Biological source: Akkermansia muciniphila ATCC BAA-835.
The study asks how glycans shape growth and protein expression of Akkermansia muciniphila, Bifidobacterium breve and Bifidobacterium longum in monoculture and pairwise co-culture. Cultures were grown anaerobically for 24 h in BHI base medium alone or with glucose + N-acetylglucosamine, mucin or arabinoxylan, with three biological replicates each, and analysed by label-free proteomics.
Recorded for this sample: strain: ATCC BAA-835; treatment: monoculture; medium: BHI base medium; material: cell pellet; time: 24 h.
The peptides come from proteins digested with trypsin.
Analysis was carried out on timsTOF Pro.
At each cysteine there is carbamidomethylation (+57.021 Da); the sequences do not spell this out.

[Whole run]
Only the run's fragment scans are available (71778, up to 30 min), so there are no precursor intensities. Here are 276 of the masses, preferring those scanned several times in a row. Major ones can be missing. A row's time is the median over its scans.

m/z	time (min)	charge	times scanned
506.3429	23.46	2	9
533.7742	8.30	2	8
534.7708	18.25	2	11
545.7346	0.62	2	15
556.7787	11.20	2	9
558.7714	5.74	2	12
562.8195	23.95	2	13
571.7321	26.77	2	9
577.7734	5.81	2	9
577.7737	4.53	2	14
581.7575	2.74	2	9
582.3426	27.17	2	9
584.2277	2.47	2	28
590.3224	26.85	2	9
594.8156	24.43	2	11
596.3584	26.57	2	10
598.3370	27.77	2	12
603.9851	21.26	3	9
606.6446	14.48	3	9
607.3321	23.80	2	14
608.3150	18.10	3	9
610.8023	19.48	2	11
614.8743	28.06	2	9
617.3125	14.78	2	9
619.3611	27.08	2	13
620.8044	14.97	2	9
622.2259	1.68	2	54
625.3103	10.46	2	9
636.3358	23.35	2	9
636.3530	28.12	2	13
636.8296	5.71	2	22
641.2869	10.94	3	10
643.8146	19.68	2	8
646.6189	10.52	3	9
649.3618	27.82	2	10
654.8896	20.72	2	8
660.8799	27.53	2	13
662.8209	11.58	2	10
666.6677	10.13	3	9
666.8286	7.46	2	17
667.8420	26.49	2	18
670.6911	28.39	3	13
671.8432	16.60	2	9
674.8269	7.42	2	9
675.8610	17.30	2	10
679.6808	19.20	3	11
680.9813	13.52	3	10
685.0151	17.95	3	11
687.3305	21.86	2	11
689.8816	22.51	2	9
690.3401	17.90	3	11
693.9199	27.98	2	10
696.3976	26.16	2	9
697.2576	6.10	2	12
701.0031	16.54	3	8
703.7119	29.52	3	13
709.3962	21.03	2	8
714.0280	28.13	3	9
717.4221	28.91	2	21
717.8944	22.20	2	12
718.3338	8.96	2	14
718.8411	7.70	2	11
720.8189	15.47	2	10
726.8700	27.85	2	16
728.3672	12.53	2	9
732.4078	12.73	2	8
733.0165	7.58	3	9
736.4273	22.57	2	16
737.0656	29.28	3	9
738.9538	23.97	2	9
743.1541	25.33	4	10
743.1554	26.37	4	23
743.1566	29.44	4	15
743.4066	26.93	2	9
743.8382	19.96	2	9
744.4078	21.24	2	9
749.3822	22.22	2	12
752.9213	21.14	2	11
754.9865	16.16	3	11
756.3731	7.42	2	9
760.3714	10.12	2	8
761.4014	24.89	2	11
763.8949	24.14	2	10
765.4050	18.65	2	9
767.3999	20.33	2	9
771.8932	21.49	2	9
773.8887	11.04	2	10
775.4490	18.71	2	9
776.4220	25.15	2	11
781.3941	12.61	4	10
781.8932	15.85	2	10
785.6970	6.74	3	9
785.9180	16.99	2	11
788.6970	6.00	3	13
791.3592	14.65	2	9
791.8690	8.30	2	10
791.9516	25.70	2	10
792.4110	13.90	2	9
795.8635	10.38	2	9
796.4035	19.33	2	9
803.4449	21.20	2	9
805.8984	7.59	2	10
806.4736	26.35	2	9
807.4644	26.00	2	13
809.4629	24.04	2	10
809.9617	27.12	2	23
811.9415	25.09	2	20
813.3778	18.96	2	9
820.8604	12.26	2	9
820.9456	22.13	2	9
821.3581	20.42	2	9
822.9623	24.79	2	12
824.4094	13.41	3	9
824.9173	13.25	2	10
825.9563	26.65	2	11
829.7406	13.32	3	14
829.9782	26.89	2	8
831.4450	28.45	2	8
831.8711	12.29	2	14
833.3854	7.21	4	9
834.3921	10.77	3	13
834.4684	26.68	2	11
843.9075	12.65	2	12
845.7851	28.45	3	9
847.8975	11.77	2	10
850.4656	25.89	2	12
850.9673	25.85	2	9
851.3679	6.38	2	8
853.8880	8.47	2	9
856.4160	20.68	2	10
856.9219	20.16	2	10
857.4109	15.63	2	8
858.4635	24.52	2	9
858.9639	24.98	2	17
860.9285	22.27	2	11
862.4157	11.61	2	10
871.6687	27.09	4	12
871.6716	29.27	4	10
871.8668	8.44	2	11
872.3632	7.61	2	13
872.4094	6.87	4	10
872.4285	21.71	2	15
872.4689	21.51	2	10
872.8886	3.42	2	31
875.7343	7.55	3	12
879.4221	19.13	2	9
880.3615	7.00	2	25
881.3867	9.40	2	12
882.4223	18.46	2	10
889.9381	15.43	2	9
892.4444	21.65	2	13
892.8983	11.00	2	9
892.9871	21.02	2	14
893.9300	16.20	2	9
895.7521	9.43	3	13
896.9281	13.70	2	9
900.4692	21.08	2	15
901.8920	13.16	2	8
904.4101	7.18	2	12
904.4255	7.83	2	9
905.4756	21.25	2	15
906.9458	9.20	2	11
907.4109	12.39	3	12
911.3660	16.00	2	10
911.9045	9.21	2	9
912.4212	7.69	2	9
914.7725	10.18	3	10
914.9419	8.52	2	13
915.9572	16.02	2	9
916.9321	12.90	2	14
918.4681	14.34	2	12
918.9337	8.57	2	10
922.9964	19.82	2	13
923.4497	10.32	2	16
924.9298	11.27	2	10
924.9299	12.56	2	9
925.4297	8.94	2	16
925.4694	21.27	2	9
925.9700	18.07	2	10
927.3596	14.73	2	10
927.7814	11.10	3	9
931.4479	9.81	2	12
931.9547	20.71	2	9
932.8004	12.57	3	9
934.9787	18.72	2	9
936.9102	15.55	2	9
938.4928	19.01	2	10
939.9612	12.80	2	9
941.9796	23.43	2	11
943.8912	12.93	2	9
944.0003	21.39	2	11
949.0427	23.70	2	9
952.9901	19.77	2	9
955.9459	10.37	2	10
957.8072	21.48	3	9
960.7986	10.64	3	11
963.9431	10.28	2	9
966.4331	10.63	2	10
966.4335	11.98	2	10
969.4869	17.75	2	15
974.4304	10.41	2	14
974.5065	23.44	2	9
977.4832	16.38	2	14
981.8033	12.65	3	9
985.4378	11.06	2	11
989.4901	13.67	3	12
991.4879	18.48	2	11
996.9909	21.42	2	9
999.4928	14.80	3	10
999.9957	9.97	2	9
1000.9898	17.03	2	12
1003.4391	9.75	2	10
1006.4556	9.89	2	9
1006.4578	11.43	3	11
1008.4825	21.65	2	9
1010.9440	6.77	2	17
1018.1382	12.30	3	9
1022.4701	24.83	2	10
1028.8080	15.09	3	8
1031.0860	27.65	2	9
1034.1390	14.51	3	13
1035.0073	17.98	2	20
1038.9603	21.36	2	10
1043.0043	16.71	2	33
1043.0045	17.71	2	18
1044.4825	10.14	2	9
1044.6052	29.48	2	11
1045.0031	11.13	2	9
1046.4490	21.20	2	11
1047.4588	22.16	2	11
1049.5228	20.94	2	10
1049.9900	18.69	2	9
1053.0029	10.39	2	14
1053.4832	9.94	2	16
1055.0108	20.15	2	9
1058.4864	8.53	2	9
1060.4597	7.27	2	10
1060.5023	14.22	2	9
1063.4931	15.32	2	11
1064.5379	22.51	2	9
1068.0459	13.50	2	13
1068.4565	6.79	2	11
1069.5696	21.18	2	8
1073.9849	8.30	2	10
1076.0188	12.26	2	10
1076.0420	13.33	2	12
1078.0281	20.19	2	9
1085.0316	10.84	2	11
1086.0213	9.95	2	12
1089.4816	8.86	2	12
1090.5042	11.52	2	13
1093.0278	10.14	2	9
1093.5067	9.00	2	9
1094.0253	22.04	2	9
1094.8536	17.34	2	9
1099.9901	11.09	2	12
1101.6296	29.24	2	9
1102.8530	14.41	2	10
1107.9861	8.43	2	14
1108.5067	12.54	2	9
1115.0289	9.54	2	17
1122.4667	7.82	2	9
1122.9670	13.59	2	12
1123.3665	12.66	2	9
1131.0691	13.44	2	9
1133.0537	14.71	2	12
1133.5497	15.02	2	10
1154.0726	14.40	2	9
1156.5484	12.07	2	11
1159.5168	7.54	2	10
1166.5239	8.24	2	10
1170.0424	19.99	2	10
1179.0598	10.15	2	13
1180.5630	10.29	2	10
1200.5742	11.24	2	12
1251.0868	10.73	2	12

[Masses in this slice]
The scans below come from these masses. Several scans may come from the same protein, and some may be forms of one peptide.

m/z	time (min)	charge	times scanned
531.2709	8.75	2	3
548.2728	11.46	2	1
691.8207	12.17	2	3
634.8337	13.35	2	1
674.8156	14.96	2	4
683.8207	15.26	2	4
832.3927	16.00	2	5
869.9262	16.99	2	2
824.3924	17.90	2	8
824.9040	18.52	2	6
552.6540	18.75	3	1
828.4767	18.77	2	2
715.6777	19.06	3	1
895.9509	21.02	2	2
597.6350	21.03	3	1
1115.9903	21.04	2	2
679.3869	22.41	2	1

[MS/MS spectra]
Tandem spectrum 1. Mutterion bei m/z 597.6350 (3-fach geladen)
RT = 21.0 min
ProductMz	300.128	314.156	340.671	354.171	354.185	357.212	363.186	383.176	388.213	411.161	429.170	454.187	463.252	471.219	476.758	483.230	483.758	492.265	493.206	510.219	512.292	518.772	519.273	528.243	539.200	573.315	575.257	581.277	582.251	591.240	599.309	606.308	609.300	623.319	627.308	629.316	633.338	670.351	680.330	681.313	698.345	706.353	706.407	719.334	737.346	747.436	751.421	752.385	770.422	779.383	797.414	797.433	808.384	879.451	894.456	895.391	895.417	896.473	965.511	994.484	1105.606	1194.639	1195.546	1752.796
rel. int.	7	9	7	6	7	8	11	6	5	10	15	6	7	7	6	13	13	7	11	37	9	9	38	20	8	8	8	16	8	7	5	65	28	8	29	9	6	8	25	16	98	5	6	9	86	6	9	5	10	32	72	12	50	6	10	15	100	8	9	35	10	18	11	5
Peptide: EGNQVVAVVSAMSGVTDK
Reliability: very high
Other contenders: none found
Assignments: y3 +TDK at 363.19, y5 +GV at 519.27, y6 +S at 606.31, y7 +M at 737.35, y8 +A at 808.38, y9 +S at 895.42, y10 +V at 994.48, b4 at 429.17, b5 +V at 528.24, b6 +V at 627.31, b7 +A at 698.35, b8 +V at 797.41, b9 +V at 896.47, y7-H2O at 719.33, b4-H2O at 411.16, b6-H2O at 609.30, b7-H2O at 680.33, b7-NH3 at 681.31, b9-NH3 at 879.45, b10-H2O at 965.51, a6 at 599.31, a7 at 670.35, int GNQ at 300.13, int AVVS at 357.21

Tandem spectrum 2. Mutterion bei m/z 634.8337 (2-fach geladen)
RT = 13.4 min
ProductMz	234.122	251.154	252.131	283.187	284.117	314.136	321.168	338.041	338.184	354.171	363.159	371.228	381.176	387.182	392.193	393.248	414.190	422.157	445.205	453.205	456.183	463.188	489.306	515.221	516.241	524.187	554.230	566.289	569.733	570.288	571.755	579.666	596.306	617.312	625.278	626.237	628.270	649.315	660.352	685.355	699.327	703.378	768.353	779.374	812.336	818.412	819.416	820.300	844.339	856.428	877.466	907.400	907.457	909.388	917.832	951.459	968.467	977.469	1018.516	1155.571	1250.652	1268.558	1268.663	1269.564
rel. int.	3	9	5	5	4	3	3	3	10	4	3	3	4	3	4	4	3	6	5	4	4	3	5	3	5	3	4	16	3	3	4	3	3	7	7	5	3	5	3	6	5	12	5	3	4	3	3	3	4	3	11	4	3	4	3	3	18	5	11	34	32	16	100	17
Peptide: IHSIDPTLMNK
Reliability: very high
Other contenders: none found
Assignments: y3 +MNK at 392.19, y6 +PTL at 703.38, y7 +D at 818.41, y9 +SI at 1018.52, y10 +H at 1155.57, b2 +IH at 251.15, b3 +S at 338.18, b5 +ID at 566.29, b8 +PTL at 877.47, y6-H2O at 685.36, precursor at 1268.66, int HSID at 453.21

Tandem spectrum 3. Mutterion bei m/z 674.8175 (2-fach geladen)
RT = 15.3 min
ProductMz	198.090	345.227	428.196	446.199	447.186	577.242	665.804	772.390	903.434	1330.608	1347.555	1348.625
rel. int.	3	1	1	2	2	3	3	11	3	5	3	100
Peptide: QSFT(-h2o)MPSNELGR
Reliability: very low
Other contenders: QS(-h2o)FTMPSNELGR, very low
Assignments (top candidate): y3 +LGR at 345.23, y7 at 772.39, y8 +M at 903.43, b4 at 446.20, b5 +M at 577.24, b2-H2O at 198.09, b4-H2O at 428.20, precursor-H2O++ at 665.80, precursor at 1348.63

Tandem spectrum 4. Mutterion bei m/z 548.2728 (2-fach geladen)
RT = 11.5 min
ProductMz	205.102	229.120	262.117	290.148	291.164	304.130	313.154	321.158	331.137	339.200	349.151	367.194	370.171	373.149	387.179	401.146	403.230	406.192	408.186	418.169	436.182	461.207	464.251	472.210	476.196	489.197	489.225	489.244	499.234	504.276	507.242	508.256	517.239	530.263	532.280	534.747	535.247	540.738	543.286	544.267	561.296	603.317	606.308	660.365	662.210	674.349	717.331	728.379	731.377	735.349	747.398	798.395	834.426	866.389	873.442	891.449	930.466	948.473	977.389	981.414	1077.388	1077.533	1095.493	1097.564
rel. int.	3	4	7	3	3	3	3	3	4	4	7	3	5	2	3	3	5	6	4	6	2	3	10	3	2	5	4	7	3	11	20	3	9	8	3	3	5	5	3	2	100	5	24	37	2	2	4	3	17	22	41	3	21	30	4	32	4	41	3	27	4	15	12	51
Peptide: FGGSSVGTIDR
Reliability: very high
Other contenders: none found
Assignments: y2 +DR at 290.15, y3 +I at 403.23, y4 +T at 504.28, y5 +G at 561.30, y6 +V at 660.37, y7 +S at 747.40, y8 +S at 834.43, y9 +G at 891.45, y10 +G at 948.47, b3 +FGG at 262.12, b4 +S at 349.15, b5 +S at 436.18, b6 +V at 535.25, y5-H2O at 543.29, y5-NH3 at 544.27, y9-H2O at 873.44, y10-H2O at 930.47, b4-H2O at 331.14, b5-H2O at 418.17, b6-H2O at 517.24, a4 at 321.16, a5 at 408.19
Likely also present: IDMEVTDSGK (2+), giving y3 at 291.16, y4 at 406.19, b4 at 489.20, y5 at 507.24, y6 at 606.31, y7 at 735.35, y8 at 866.39, y9 at 981.41

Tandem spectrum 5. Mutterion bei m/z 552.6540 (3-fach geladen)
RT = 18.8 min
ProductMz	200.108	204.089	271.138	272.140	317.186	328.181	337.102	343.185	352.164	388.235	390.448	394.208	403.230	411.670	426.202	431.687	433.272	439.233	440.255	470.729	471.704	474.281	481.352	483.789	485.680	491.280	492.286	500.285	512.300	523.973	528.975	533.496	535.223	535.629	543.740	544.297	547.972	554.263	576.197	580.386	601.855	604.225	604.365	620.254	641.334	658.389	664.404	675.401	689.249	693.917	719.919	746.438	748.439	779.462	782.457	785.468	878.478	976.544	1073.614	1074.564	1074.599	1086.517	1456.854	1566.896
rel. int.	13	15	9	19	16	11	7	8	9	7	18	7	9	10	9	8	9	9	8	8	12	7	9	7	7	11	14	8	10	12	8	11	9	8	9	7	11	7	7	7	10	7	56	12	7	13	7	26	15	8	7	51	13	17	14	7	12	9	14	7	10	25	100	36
Peptide: AQAALKPVMAALGSTVK
Reliability: very high
Other contenders: none found
Assignments: y5 at 491.28, y6 +L at 604.37, y7 +A at 675.40, y8 +A at 746.44, y10 +VM at 976.54, y15 at 1456.85, y16+++ +Q at 528.98, b3 +AQA at 271.14, y15-H2O++ at 719.92, y16-H2O at 1566.90

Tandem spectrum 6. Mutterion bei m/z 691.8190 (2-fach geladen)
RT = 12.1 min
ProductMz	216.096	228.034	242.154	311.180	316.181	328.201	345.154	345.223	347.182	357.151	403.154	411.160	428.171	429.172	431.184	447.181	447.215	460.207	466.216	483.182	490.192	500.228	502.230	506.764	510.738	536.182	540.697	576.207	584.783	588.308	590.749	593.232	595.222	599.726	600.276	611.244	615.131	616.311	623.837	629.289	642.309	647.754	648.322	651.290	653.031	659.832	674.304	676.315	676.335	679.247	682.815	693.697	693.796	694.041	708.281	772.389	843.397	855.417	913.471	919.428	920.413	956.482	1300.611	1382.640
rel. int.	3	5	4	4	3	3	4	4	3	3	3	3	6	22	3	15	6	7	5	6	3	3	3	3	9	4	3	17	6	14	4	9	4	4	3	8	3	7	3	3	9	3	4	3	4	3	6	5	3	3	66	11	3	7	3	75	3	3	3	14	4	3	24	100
Peptide: QSFTM(ox)PSNELGR
Reliability: very high
Other contenders: none found
Assignments: y3 +LGR at 345.22, y5 +NE at 588.31, y7 +PS at 772.39, y8 +M(ox) at 919.43, y9++ +T at 510.74, b2 +QS at 216.10, b5 +FTM(ox) at 611.24, y3-NH3 at 328.20, y9-NH3++ at 502.23, b3-H2O at 345.15, b4-NH3 at 447.18, b5-H2O at 593.23, precursor-H2O++ at 682.82, int PSNE at 428.17

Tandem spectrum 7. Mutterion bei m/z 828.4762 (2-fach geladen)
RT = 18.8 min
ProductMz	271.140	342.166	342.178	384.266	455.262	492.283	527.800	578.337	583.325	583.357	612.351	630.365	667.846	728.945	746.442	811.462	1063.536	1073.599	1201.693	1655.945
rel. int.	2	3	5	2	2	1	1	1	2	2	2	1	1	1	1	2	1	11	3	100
Peptide: AQAALKPVMAALGSTVK
Reliability: high
Other contenders: none found
Assignments: y8 at 746.44, y11 +PVM at 1073.60, y12 +K at 1201.69, b3 +AQA at 271.14, b4 +A at 342.18, b5 +L at 455.26, b6 +K at 583.36, precursor at 1655.95

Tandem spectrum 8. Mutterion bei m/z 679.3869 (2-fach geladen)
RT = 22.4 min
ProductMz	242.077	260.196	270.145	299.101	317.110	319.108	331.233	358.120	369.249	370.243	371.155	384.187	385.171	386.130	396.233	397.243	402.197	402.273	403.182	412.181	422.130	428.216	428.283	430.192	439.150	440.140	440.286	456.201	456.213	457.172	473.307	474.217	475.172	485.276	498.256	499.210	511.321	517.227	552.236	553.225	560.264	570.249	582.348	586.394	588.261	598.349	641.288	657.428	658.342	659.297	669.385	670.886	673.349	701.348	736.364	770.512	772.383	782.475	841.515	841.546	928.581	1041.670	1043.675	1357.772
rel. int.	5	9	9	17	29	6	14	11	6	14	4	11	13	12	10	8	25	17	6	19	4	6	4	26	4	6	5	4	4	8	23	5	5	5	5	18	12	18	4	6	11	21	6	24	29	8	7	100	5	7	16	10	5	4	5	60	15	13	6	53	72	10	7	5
Peptide: GGSDLSAIAIAAALK
Reliability: very high
Other contenders: none found
Assignments: y2 +LK at 260.20, y3 +A at 331.23, y4 +A at 402.27, y5 +A at 473.31, y6 +I at 586.39, y7 +A at 657.43, y8 +I at 770.51, y9 +A at 841.55, y10 +S at 928.58, y11 +L at 1041.67, b4 at 317.11, b5 +L at 430.19, b6 +S at 517.23, b7 +A at 588.26, b8 +I at 701.35, b9 +A at 772.38, b4-H2O at 299.10, b5-H2O at 412.18, b6-H2O at 499.21, b7-H2O at 570.25, a5 at 402.20, a7 at 560.26, a8 at 673.35, precursor at 1357.77, int AIAI at 369.25, int SDLS at 403.18

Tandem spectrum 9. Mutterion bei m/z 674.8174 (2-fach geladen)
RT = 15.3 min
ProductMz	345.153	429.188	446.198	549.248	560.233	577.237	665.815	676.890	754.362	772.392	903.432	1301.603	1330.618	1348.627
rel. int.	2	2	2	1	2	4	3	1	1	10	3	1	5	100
Peptide: QSFT(-h2o)MPSNELGR
Reliability: very low
Other contenders: QS(-h2o)FTMPSNELGR, very low
Assignments (top candidate): y7 at 772.39, y8 +M at 903.43, b4 at 446.20, b5 +M at 577.24, b3-H2O at 345.15, a5 at 549.25, precursor-H2O++ at 665.82, precursor at 1348.63

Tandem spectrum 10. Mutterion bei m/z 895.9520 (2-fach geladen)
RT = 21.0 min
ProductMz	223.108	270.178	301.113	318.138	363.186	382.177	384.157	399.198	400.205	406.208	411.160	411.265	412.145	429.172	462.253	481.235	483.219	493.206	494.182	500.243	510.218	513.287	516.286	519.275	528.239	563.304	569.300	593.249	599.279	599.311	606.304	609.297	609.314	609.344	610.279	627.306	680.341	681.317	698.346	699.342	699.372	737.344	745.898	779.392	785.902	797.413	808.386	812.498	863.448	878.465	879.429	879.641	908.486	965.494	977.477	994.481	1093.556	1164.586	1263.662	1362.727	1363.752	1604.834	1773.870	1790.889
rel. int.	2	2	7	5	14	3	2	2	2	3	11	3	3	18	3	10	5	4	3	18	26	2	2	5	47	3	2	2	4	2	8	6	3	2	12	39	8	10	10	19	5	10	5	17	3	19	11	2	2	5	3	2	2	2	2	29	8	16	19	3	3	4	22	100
The same neutral mass as scan 1, at another charge and at about the same time. Shared peaks include that scan's b7, b8, y3, y5, y6, y7, y8 and y10.
Peptide: EGNQVVAVVSAMSGVTDK
Reliability: very high
Other contenders: none found
Assignments: y3 +TDK at 363.19, y4 +V at 462.25, y5 +G at 519.28, y6 +S at 606.30, y7 +M at 737.34, y8 +A at 808.39, y10 +VS at 994.48, y11 +V at 1093.56, y12 +A at 1164.59, y13 +V at 1263.66, y14 +V at 1362.73, y15++ +Q at 745.90, y16 +N at 1604.83, b3 +EGN at 301.11, b4 +Q at 429.17, b5 +V at 528.24, b6 +V at 627.31, b7 +A at 698.35, b8 +V at 797.41, b4-H2O at 411.16, b4-NH3 at 412.15, b6-H2O at 609.30, b6-NH3 at 610.28, b7-H2O at 680.34, b7-NH3 at 681.32, b8-H2O at 779.39, b9-H2O at 878.47, b10-H2O at 965.49, a5 at 500.24, a6 at 599.31, precursor at 1790.89, int VVA at 270.18, int GNQV at 399.20

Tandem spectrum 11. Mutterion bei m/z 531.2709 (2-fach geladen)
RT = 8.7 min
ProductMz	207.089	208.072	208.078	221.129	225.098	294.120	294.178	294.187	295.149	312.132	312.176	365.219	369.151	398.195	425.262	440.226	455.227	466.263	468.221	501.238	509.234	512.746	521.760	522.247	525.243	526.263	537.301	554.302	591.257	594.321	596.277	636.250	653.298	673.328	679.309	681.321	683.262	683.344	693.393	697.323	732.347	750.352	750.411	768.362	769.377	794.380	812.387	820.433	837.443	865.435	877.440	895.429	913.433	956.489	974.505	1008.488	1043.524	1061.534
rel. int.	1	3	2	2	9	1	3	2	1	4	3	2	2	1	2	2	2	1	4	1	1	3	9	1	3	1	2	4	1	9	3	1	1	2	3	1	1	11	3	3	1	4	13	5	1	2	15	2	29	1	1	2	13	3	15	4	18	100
Peptide: SHSGVGATAFK
Reliability: very high
Other contenders: none found
Assignments: y2 +FK at 294.18, y3 +A at 365.22, y4 +T at 466.26, y5 +A at 537.30, y6 +G at 594.32, y7 +V at 693.39, y8 +G at 750.41, y9 +S at 837.44, y10 +H at 974.51, b2 +SH at 225.10, b3 +S at 312.13, b4 +G at 369.15, b5 +V at 468.22, b6 +G at 525.24, b7 +A at 596.28, b8 +T at 697.32, b9 +A at 768.36, y9-NH3 at 820.43, y10-H2O at 956.49, b2-H2O at 207.09, b3-H2O at 294.12, b8-H2O at 679.31, b9-H2O at 750.35, a5 at 440.23, precursor at 1061.53
Likely also present: FTEEEIHR (2+), giving y2 at 312.18, y3 at 425.26, y4 at 554.30, b5 at 636.25, y5 at 683.34, y6 at 812.39, y7 at 913.43

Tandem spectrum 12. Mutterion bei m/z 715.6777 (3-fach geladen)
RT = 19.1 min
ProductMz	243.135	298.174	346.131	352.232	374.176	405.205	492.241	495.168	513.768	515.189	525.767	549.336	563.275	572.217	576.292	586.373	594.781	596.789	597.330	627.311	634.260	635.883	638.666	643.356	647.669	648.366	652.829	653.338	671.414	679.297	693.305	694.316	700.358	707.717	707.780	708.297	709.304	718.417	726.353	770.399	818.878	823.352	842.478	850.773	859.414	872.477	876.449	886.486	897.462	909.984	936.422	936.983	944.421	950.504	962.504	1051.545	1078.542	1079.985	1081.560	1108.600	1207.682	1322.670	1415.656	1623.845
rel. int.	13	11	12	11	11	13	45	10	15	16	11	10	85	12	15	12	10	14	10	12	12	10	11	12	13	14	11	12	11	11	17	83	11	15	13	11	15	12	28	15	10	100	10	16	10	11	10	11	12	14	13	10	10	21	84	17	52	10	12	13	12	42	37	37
Peptide: KIQTLSYDEMLEMASNGSK
Reliability: high
Other contenders: none found
Assignments: y4 at 405.21, y5 +S at 492.24, y6 +A at 563.28, y7 +M at 694.32, y8 +E at 823.35, b6 at 671.41, b9 +YDE at 1078.54, b11 +ML at 1322.67, b12++ +E at 726.35, b3-H2O at 352.23, b10-NH3++ at 596.79, b11-H2O++ at 652.83, b14-NH3++ at 818.88, int EML at 374.18, int SYDE at 495.17

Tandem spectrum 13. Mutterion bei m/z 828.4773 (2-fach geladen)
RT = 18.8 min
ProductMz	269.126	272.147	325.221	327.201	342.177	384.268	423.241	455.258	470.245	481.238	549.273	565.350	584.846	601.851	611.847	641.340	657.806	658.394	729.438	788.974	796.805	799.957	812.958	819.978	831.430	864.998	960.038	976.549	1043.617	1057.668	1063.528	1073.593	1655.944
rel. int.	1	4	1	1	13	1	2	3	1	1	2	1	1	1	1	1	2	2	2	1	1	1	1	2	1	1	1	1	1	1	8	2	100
The same precursor as scan 7 and at about the same time. The peaks in common include scan 7's b4, b5 and y11.
Peptide: AQAALKPVMAALGSTVK
Reliability: high
Other contenders: none found
Assignments: y10 at 976.55, y11 +P at 1073.59, b4 at 342.18, b5 +L at 455.26, b13++ at 611.85, precursor at 1655.94

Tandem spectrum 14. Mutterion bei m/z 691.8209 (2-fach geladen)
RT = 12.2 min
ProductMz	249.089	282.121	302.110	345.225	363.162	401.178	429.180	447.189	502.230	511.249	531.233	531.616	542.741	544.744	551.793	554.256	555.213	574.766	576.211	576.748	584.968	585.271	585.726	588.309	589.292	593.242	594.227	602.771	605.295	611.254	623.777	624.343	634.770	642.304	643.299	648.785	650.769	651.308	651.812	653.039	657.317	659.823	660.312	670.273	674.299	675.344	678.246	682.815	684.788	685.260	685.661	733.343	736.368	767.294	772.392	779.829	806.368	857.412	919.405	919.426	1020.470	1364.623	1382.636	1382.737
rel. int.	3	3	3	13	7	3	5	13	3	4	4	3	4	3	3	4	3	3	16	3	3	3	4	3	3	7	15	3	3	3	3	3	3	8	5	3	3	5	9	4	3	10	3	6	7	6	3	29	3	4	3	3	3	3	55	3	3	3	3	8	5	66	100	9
Same precursor as scan 6 and at about the same time. Shared peaks include scan 6's b5, y3, y5, y7 and y8.
Peptide: QSFTM(ox)PSNELGR
Reliability: very high
Other contenders: none found
Assignments: y3 +LGR at 345.23, y5 +NE at 588.31, y6 +S at 675.34, y7 +P at 772.39, y8 +M(ox) at 919.43, y9 +T at 1020.47, b3 +QSF at 363.16, b5 +TM(ox) at 611.25, y9-NH3++ at 502.23, b4-NH3 at 447.19, b5-H2O at 593.24, b5-NH3 at 594.23, precursor-CH4SO++ at 659.82, precursor-H2O++ at 682.82, precursor at 1382.64

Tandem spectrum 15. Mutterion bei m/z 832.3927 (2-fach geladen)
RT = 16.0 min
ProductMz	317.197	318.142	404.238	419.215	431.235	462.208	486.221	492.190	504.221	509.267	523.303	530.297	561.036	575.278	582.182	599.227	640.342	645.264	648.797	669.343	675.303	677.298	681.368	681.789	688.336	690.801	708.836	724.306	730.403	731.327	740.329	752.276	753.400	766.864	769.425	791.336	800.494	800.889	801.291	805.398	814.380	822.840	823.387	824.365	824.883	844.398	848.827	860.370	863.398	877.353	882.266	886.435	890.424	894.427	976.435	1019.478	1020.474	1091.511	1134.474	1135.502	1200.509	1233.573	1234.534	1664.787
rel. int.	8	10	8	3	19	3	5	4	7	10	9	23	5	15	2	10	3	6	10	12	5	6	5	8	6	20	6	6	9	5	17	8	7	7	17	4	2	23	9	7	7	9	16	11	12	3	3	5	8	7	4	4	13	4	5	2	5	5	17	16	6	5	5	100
Peptide: IAVM(ox)VDESDIEEAAR
Reliability: very high
Other contenders: none found
Assignments: y3 +AAR at 317.20, y5 +EE at 575.28, y8 +SDI at 890.42, y9 +E at 1019.48, y10 +D at 1134.47, y11 +V at 1233.57, y12++ +M(ox) at 690.80, y13++ +V at 740.33, b4 at 431.24, b5 +V at 530.30, b9 at 976.44, y12-H2O++ at 681.79, y13-H2O++ at 731.33, precursor-H2O++ at 823.39

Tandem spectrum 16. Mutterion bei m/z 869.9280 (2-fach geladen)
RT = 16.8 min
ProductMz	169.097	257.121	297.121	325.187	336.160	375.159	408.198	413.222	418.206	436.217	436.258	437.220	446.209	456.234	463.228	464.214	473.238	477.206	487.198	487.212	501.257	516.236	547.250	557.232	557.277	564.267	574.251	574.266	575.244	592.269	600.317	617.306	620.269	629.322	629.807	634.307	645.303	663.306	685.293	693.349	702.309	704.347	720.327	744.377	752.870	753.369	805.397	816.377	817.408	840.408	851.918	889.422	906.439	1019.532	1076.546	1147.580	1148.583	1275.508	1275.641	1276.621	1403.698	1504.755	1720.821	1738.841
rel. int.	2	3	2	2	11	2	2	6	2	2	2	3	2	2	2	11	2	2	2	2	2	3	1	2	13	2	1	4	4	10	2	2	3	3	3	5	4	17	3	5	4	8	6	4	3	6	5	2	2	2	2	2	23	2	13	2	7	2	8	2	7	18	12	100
Peptide: SFTGAQAGITTFGSHTR
Reliability: very high
Other contenders: none found
Assignments: y3 +HTR at 413.22, y5 +GS at 557.28, y6 +F at 704.35, y7 +T at 805.40, y8 +T at 906.44, y9 +I at 1019.53, y10 +G at 1076.55, y11 +A at 1147.58, y12 +Q at 1275.64, y14 +GA at 1403.70, y15 +T at 1504.76, y15++ at 752.87, b3 +SFT at 336.16, b5 +GA at 464.21, b6 +Q at 592.27, b7 +A at 663.31, b8 +G at 720.33, y8-NH3 at 889.42, y9-H2O++ at 501.26, y12-H2O++ at 629.32, y12-NH3++ at 629.81, y14-H2O++ at 693.35, y16-H2O++ at 817.41, b5-H2O at 446.21, b6-H2O at 574.27, b6-NH3 at 575.24, b7-H2O at 645.30, b8-H2O at 702.31, b9-NH3 at 816.38, a5 at 436.22, precursor at 1738.84, int GAQ at 257.12

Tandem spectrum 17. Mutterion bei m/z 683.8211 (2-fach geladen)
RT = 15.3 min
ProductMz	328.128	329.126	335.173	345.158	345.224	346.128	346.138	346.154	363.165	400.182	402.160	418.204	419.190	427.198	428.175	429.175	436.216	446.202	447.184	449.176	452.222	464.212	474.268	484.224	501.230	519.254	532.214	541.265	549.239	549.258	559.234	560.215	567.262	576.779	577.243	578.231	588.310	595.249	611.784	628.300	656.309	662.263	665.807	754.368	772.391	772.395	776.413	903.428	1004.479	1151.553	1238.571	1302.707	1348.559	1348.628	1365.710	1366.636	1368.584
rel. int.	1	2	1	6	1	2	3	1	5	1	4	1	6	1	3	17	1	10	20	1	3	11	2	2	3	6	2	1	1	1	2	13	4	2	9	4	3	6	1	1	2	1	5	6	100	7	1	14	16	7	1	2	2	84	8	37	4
Against scan 6, the neutral mass is about 16.00 Da lighter. The peaks in common include that scan's y3, y5 and y7. Shifted by that mass: that scan's b5 to 595.25, y8 to 903.43.
Peptide: QSFTMPSNELGR
Reliability: very high
Other contenders: none found
Assignments: y3 +LGR at 345.22, y4 +E at 474.27, y5 +N at 588.31, y7 +PS at 772.40, y8 +M at 903.43, y8++ at 452.22, y9 +T at 1004.48, y10 +F at 1151.55, y11 +S at 1238.57, b3 +QSF at 363.17, b4 +T at 464.21, b5 +M at 595.25, b3-H2O at 345.16, b3-NH3 at 346.14, b4-H2O at 446.20, b4-NH3 at 447.18, b5-H2O at 577.24, b5-NH3 at 578.23, a3 at 335.17, a4 at 436.22, a5 at 567.26, precursor at 1366.64, int PSNE at 428.18, int PSNEL at 541.27

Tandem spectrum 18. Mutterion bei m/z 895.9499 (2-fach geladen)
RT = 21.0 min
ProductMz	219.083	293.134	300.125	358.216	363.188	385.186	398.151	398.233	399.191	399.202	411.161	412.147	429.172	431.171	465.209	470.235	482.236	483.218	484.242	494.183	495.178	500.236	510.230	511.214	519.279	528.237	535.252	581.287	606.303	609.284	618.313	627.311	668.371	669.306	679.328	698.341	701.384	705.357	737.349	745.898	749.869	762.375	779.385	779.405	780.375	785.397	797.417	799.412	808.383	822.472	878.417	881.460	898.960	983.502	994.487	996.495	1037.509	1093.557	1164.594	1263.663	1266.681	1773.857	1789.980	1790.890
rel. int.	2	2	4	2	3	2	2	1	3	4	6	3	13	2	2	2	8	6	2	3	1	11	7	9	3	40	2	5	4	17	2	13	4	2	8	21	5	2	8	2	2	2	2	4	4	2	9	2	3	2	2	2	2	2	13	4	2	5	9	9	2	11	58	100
Same neutral mass as scan 1, at another charge and at about the same time. Recurring here: that scan's b7, b8, y3, y5, y6, y7, y8 and y10.
Peptide: EGNQVVAVVSAMSGVTDK
Reliability: very high
Other contenders: none found
Assignments: y3 +TDK at 363.19, y5 +GV at 519.28, y6 +S at 606.30, y7 +M at 737.35, y8 +A at 808.38, y10 +VS at 994.49, y11 +V at 1093.56, y12 +A at 1164.59, y13 +V at 1263.66, y15++ +QV at 745.90, b4 at 429.17, b5 +V at 528.24, b6 +V at 627.31, b7 +A at 698.34, b8 +V at 797.42, b10 +VS at 983.50, b4-H2O at 411.16, b4-NH3 at 412.15, b5-H2O at 510.23, b5-NH3 at 511.21, b8-H2O at 779.41, precursor at 1790.89

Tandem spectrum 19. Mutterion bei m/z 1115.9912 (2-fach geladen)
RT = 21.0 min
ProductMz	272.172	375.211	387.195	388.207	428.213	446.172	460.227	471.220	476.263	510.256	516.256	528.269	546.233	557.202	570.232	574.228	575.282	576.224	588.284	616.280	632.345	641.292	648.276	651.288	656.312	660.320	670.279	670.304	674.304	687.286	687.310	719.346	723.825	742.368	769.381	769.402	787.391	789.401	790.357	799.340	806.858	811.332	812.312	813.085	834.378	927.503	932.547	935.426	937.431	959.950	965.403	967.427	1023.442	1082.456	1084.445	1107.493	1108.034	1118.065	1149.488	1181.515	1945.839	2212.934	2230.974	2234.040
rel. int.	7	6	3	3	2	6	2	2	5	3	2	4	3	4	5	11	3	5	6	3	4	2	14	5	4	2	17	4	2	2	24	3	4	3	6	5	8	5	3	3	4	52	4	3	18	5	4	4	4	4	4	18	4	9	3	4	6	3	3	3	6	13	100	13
Peptide: ADVCQIFTDVDGVYTCDPR
Reliability: very high
Other contenders: none found
Assignments: y2 +PR at 272.17, y3 +D at 387.20, y5 +TC at 648.28, y6 +Y at 811.33, y8 +GV at 967.43, y9 +D at 1082.46, y10 +V at 1181.52, y16 at 1945.84, b4 at 446.17, b5 +Q at 574.23, b6 +I at 687.31, b7 +F at 834.38, b8 +T at 935.43, b5-NH3 at 557.20, b6-NH3 at 670.28, a5 at 546.23, precursor at 2230.97

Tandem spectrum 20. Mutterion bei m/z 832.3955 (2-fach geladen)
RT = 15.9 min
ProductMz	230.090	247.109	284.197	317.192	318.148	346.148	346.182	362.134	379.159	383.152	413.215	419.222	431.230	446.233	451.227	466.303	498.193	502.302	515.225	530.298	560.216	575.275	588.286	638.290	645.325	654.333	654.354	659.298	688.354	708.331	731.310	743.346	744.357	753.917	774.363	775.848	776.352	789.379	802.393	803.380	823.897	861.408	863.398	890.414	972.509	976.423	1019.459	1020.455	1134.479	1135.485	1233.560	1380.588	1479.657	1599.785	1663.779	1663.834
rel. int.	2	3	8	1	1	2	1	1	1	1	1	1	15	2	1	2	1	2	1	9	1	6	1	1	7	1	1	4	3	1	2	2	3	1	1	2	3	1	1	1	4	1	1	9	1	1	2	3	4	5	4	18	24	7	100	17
The same precursor as scan 15 and at about the same time. Recurring here: that scan's b5, b9, y3, y5, y8, y9, y10 and y11.
Peptide: IAVM(ox)VDESDIEEAAR
Reliability: very high
Other contenders: none found
Assignments: y3 +AAR at 317.19, y4 +E at 446.23, y5 +E at 575.28, y6 +I at 688.35, y7 +D at 803.38, y8 +S at 890.41, y9 +E at 1019.46, y10 +D at 1134.48, y11 +V at 1233.56, y12 +M(ox) at 1380.59, y13 +V at 1479.66, y14++ +A at 775.85, b3 +IAV at 284.20, b4 +M(ox) at 431.23, b5 +V at 530.30, b6 +D at 645.33, b7 +E at 774.36, b8 +S at 861.41, b9 +D at 976.42, b4-H2O at 413.22, b5-CH4SO at 466.30, a5 at 502.30, precursor at 1663.78, int VM(ox) at 247.11, int AVM(ox) at 318.15, int M(ox)VD at 362.13, y14++ 13C at 776.35

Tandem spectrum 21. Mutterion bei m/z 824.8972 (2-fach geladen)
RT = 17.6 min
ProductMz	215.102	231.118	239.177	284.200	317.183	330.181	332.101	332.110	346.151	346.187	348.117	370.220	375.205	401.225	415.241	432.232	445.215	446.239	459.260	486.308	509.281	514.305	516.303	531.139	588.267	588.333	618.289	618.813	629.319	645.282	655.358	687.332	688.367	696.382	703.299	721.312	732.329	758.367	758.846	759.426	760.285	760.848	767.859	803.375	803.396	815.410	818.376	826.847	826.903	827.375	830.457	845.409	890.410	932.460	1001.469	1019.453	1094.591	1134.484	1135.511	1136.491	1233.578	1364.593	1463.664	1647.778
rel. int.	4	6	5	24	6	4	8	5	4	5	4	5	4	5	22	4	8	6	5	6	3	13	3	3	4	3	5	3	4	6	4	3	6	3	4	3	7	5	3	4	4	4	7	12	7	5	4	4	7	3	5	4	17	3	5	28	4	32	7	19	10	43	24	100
Peptide: IAVMVDESDIEEAAR isolated at M+1
Reliability: very high
Other contenders: none found
Assignments: y4 at 446.24, y6 +IE at 688.37, y7 +D at 803.40, y8 +S at 890.41, y9 +E at 1019.45, y10 +D at 1134.48, y11 +V at 1233.58, y12 +M at 1364.59, y13 +V at 1463.66, y13++ at 732.33, y14++ +A at 767.86, b3 +IAV at 284.20, b4 +M at 415.24, b5 +V at 514.31, b7 +DE at 758.37, b8 +S at 845.41, y9-H2O at 1001.47, y14-H2O++ at 758.85, a5 at 486.31, int VD at 215.10, int VM at 231.12, int DES at 332.11, int AVMV at 401.23, int VMVD at 445.22

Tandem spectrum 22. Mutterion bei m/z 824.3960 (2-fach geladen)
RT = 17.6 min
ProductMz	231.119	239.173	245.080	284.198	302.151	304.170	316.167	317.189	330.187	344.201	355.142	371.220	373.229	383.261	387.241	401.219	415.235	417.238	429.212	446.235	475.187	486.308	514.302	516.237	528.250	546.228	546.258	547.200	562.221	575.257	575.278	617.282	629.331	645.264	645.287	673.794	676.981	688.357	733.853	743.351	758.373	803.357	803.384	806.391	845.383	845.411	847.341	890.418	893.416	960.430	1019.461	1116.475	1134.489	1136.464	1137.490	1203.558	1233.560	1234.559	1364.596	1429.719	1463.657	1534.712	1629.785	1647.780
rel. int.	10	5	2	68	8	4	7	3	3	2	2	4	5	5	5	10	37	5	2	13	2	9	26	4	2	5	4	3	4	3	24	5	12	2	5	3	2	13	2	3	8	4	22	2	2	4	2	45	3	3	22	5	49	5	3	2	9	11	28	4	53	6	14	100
Relative to scan 15, this peptide measures about 15.99 Da lighter. Shared peaks include scan 15's y3, y5, y8, y9, y10 and y11. Moved by the same mass: scan 15's b4 to 415.24, b5 to 514.30, b9 to 960.43.
Peptide: IAVMVDESDIEEAAR
Reliability: very high
Other contenders: none found
Assignments: y3 +AAR at 317.19, y4 +E at 446.24, y5 +E at 575.28, y6 +I at 688.36, y7 +D at 803.38, y8 +S at 890.42, y9 +E at 1019.46, y10 +D at 1134.49, y11 +V at 1233.56, y11++ at 617.28, y12 +M at 1364.60, y13 +V at 1463.66, y14 +A at 1534.71, b3 +IAV at 284.20, b4 +M at 415.24, b5 +V at 514.30, b6 +D at 629.33, b7 +E at 758.37, b8 +S at 845.41, b9 +D at 960.43, y4-NH3 at 429.21, y10-H2O at 1116.48, y12-H2O++ at 673.79, a4 at 387.24, a5 at 486.31, precursor at 1647.78, int AVM at 302.15, int AVMV at 401.22, int MVDE at 475.19, y11 13C at 1234.56

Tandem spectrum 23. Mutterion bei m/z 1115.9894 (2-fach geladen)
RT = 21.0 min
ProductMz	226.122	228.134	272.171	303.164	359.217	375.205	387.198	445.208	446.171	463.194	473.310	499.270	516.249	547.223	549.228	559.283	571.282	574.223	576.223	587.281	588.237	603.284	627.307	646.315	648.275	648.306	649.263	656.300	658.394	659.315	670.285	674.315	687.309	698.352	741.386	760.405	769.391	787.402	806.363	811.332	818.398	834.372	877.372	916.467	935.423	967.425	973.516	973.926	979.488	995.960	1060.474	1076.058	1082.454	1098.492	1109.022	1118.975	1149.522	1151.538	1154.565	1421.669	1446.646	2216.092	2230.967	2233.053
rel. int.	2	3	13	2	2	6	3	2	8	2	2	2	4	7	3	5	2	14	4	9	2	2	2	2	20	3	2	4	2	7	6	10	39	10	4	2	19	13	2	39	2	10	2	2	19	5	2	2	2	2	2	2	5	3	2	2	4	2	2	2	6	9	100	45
The same precursor as scan 19 and at about the same time. Shared peaks include that scan's b7, b8, y2, y3, y5, y6, y8 and y9.
Peptide: ADVCQIFTDVDGVYTCDPR
Reliability: very high
Other contenders: none found
Assignments: y2 +PR at 272.17, y3 +D at 387.20, y4 +C at 547.22, y5 +T at 648.28, y6 +Y at 811.33, y8 +GV at 967.43, y9 +D at 1082.45, b4 at 446.17, b5 +Q at 574.22, b6 +I at 687.31, b7 +F at 834.37, b8 +T at 935.42, b10 +DV at 1149.52, b6-NH3 at 670.29, a6 at 659.32, precursor at 2230.97

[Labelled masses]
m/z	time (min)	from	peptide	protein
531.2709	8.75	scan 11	SHSGVGATAFK	Aspartokinase (B2UNR2)
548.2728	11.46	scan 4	FGGSSVGTIDR	Aspartokinase (B2UNR2)
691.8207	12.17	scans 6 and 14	QSFTM(ox)PSNELGR	Aspartokinase (B2UNR2)
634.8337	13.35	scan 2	IHSIDPTLMNK	Aspartokinase (B2UNR2)
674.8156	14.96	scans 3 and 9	QSFT(-h2o)MPSNELGR (only a guess)	Aspartokinase (B2UNR2), if the peptide is right
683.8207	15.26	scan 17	QSFTMPSNELGR	Aspartokinase (B2UNR2)
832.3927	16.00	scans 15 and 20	IAVM(ox)VDESDIEEAAR	Aspartokinase (B2UNR2)
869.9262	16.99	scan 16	SFTGAQAGITTFGSHTR	Aspartokinase (B2UNR2)
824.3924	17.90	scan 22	IAVMVDESDIEEAAR	Aspartokinase (B2UNR2)
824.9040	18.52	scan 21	IAVMVDESDIEEAAR isolated at M+1	Aspartokinase (B2UNR2)
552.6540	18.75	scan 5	AQAALKPVMAALGSTVK	Aspartokinase (B2UNR2)
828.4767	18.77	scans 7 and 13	AQAALKPVMAALGSTVK	Aspartokinase (B2UNR2)
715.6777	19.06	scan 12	KIQTLSYDEMLEMASNGSK	Aspartokinase (B2UNR2)
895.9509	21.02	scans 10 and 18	EGNQVVAVVSAMSGVTDK	Aspartokinase (B2UNR2)
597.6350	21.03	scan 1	EGNQVVAVVSAMSGVTDK	Aspartokinase (B2UNR2)
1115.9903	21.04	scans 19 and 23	ADVCQIFTDVDGVYTCDPR	Aspartokinase (B2UNR2)
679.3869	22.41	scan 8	GGSDLSAIAIAAALK	Aspartokinase (B2UNR2)

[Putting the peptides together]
- Scans 1, 2, 4, 5, 6, 7, 8, 10, 11, 12, 13, 14, 15, 16, 17, 18, 19, 20, 21, 22 and 23: 11 peptides of Aspartokinase (Amuc_1965, B2UNR2). These scans cover residues 8-18, 32-49, 94-110, 113-123, 151-184, 191-209, 305-333, 352-362 and 381-395 of its 405 residues. Scans 3 and 9 may belong here too.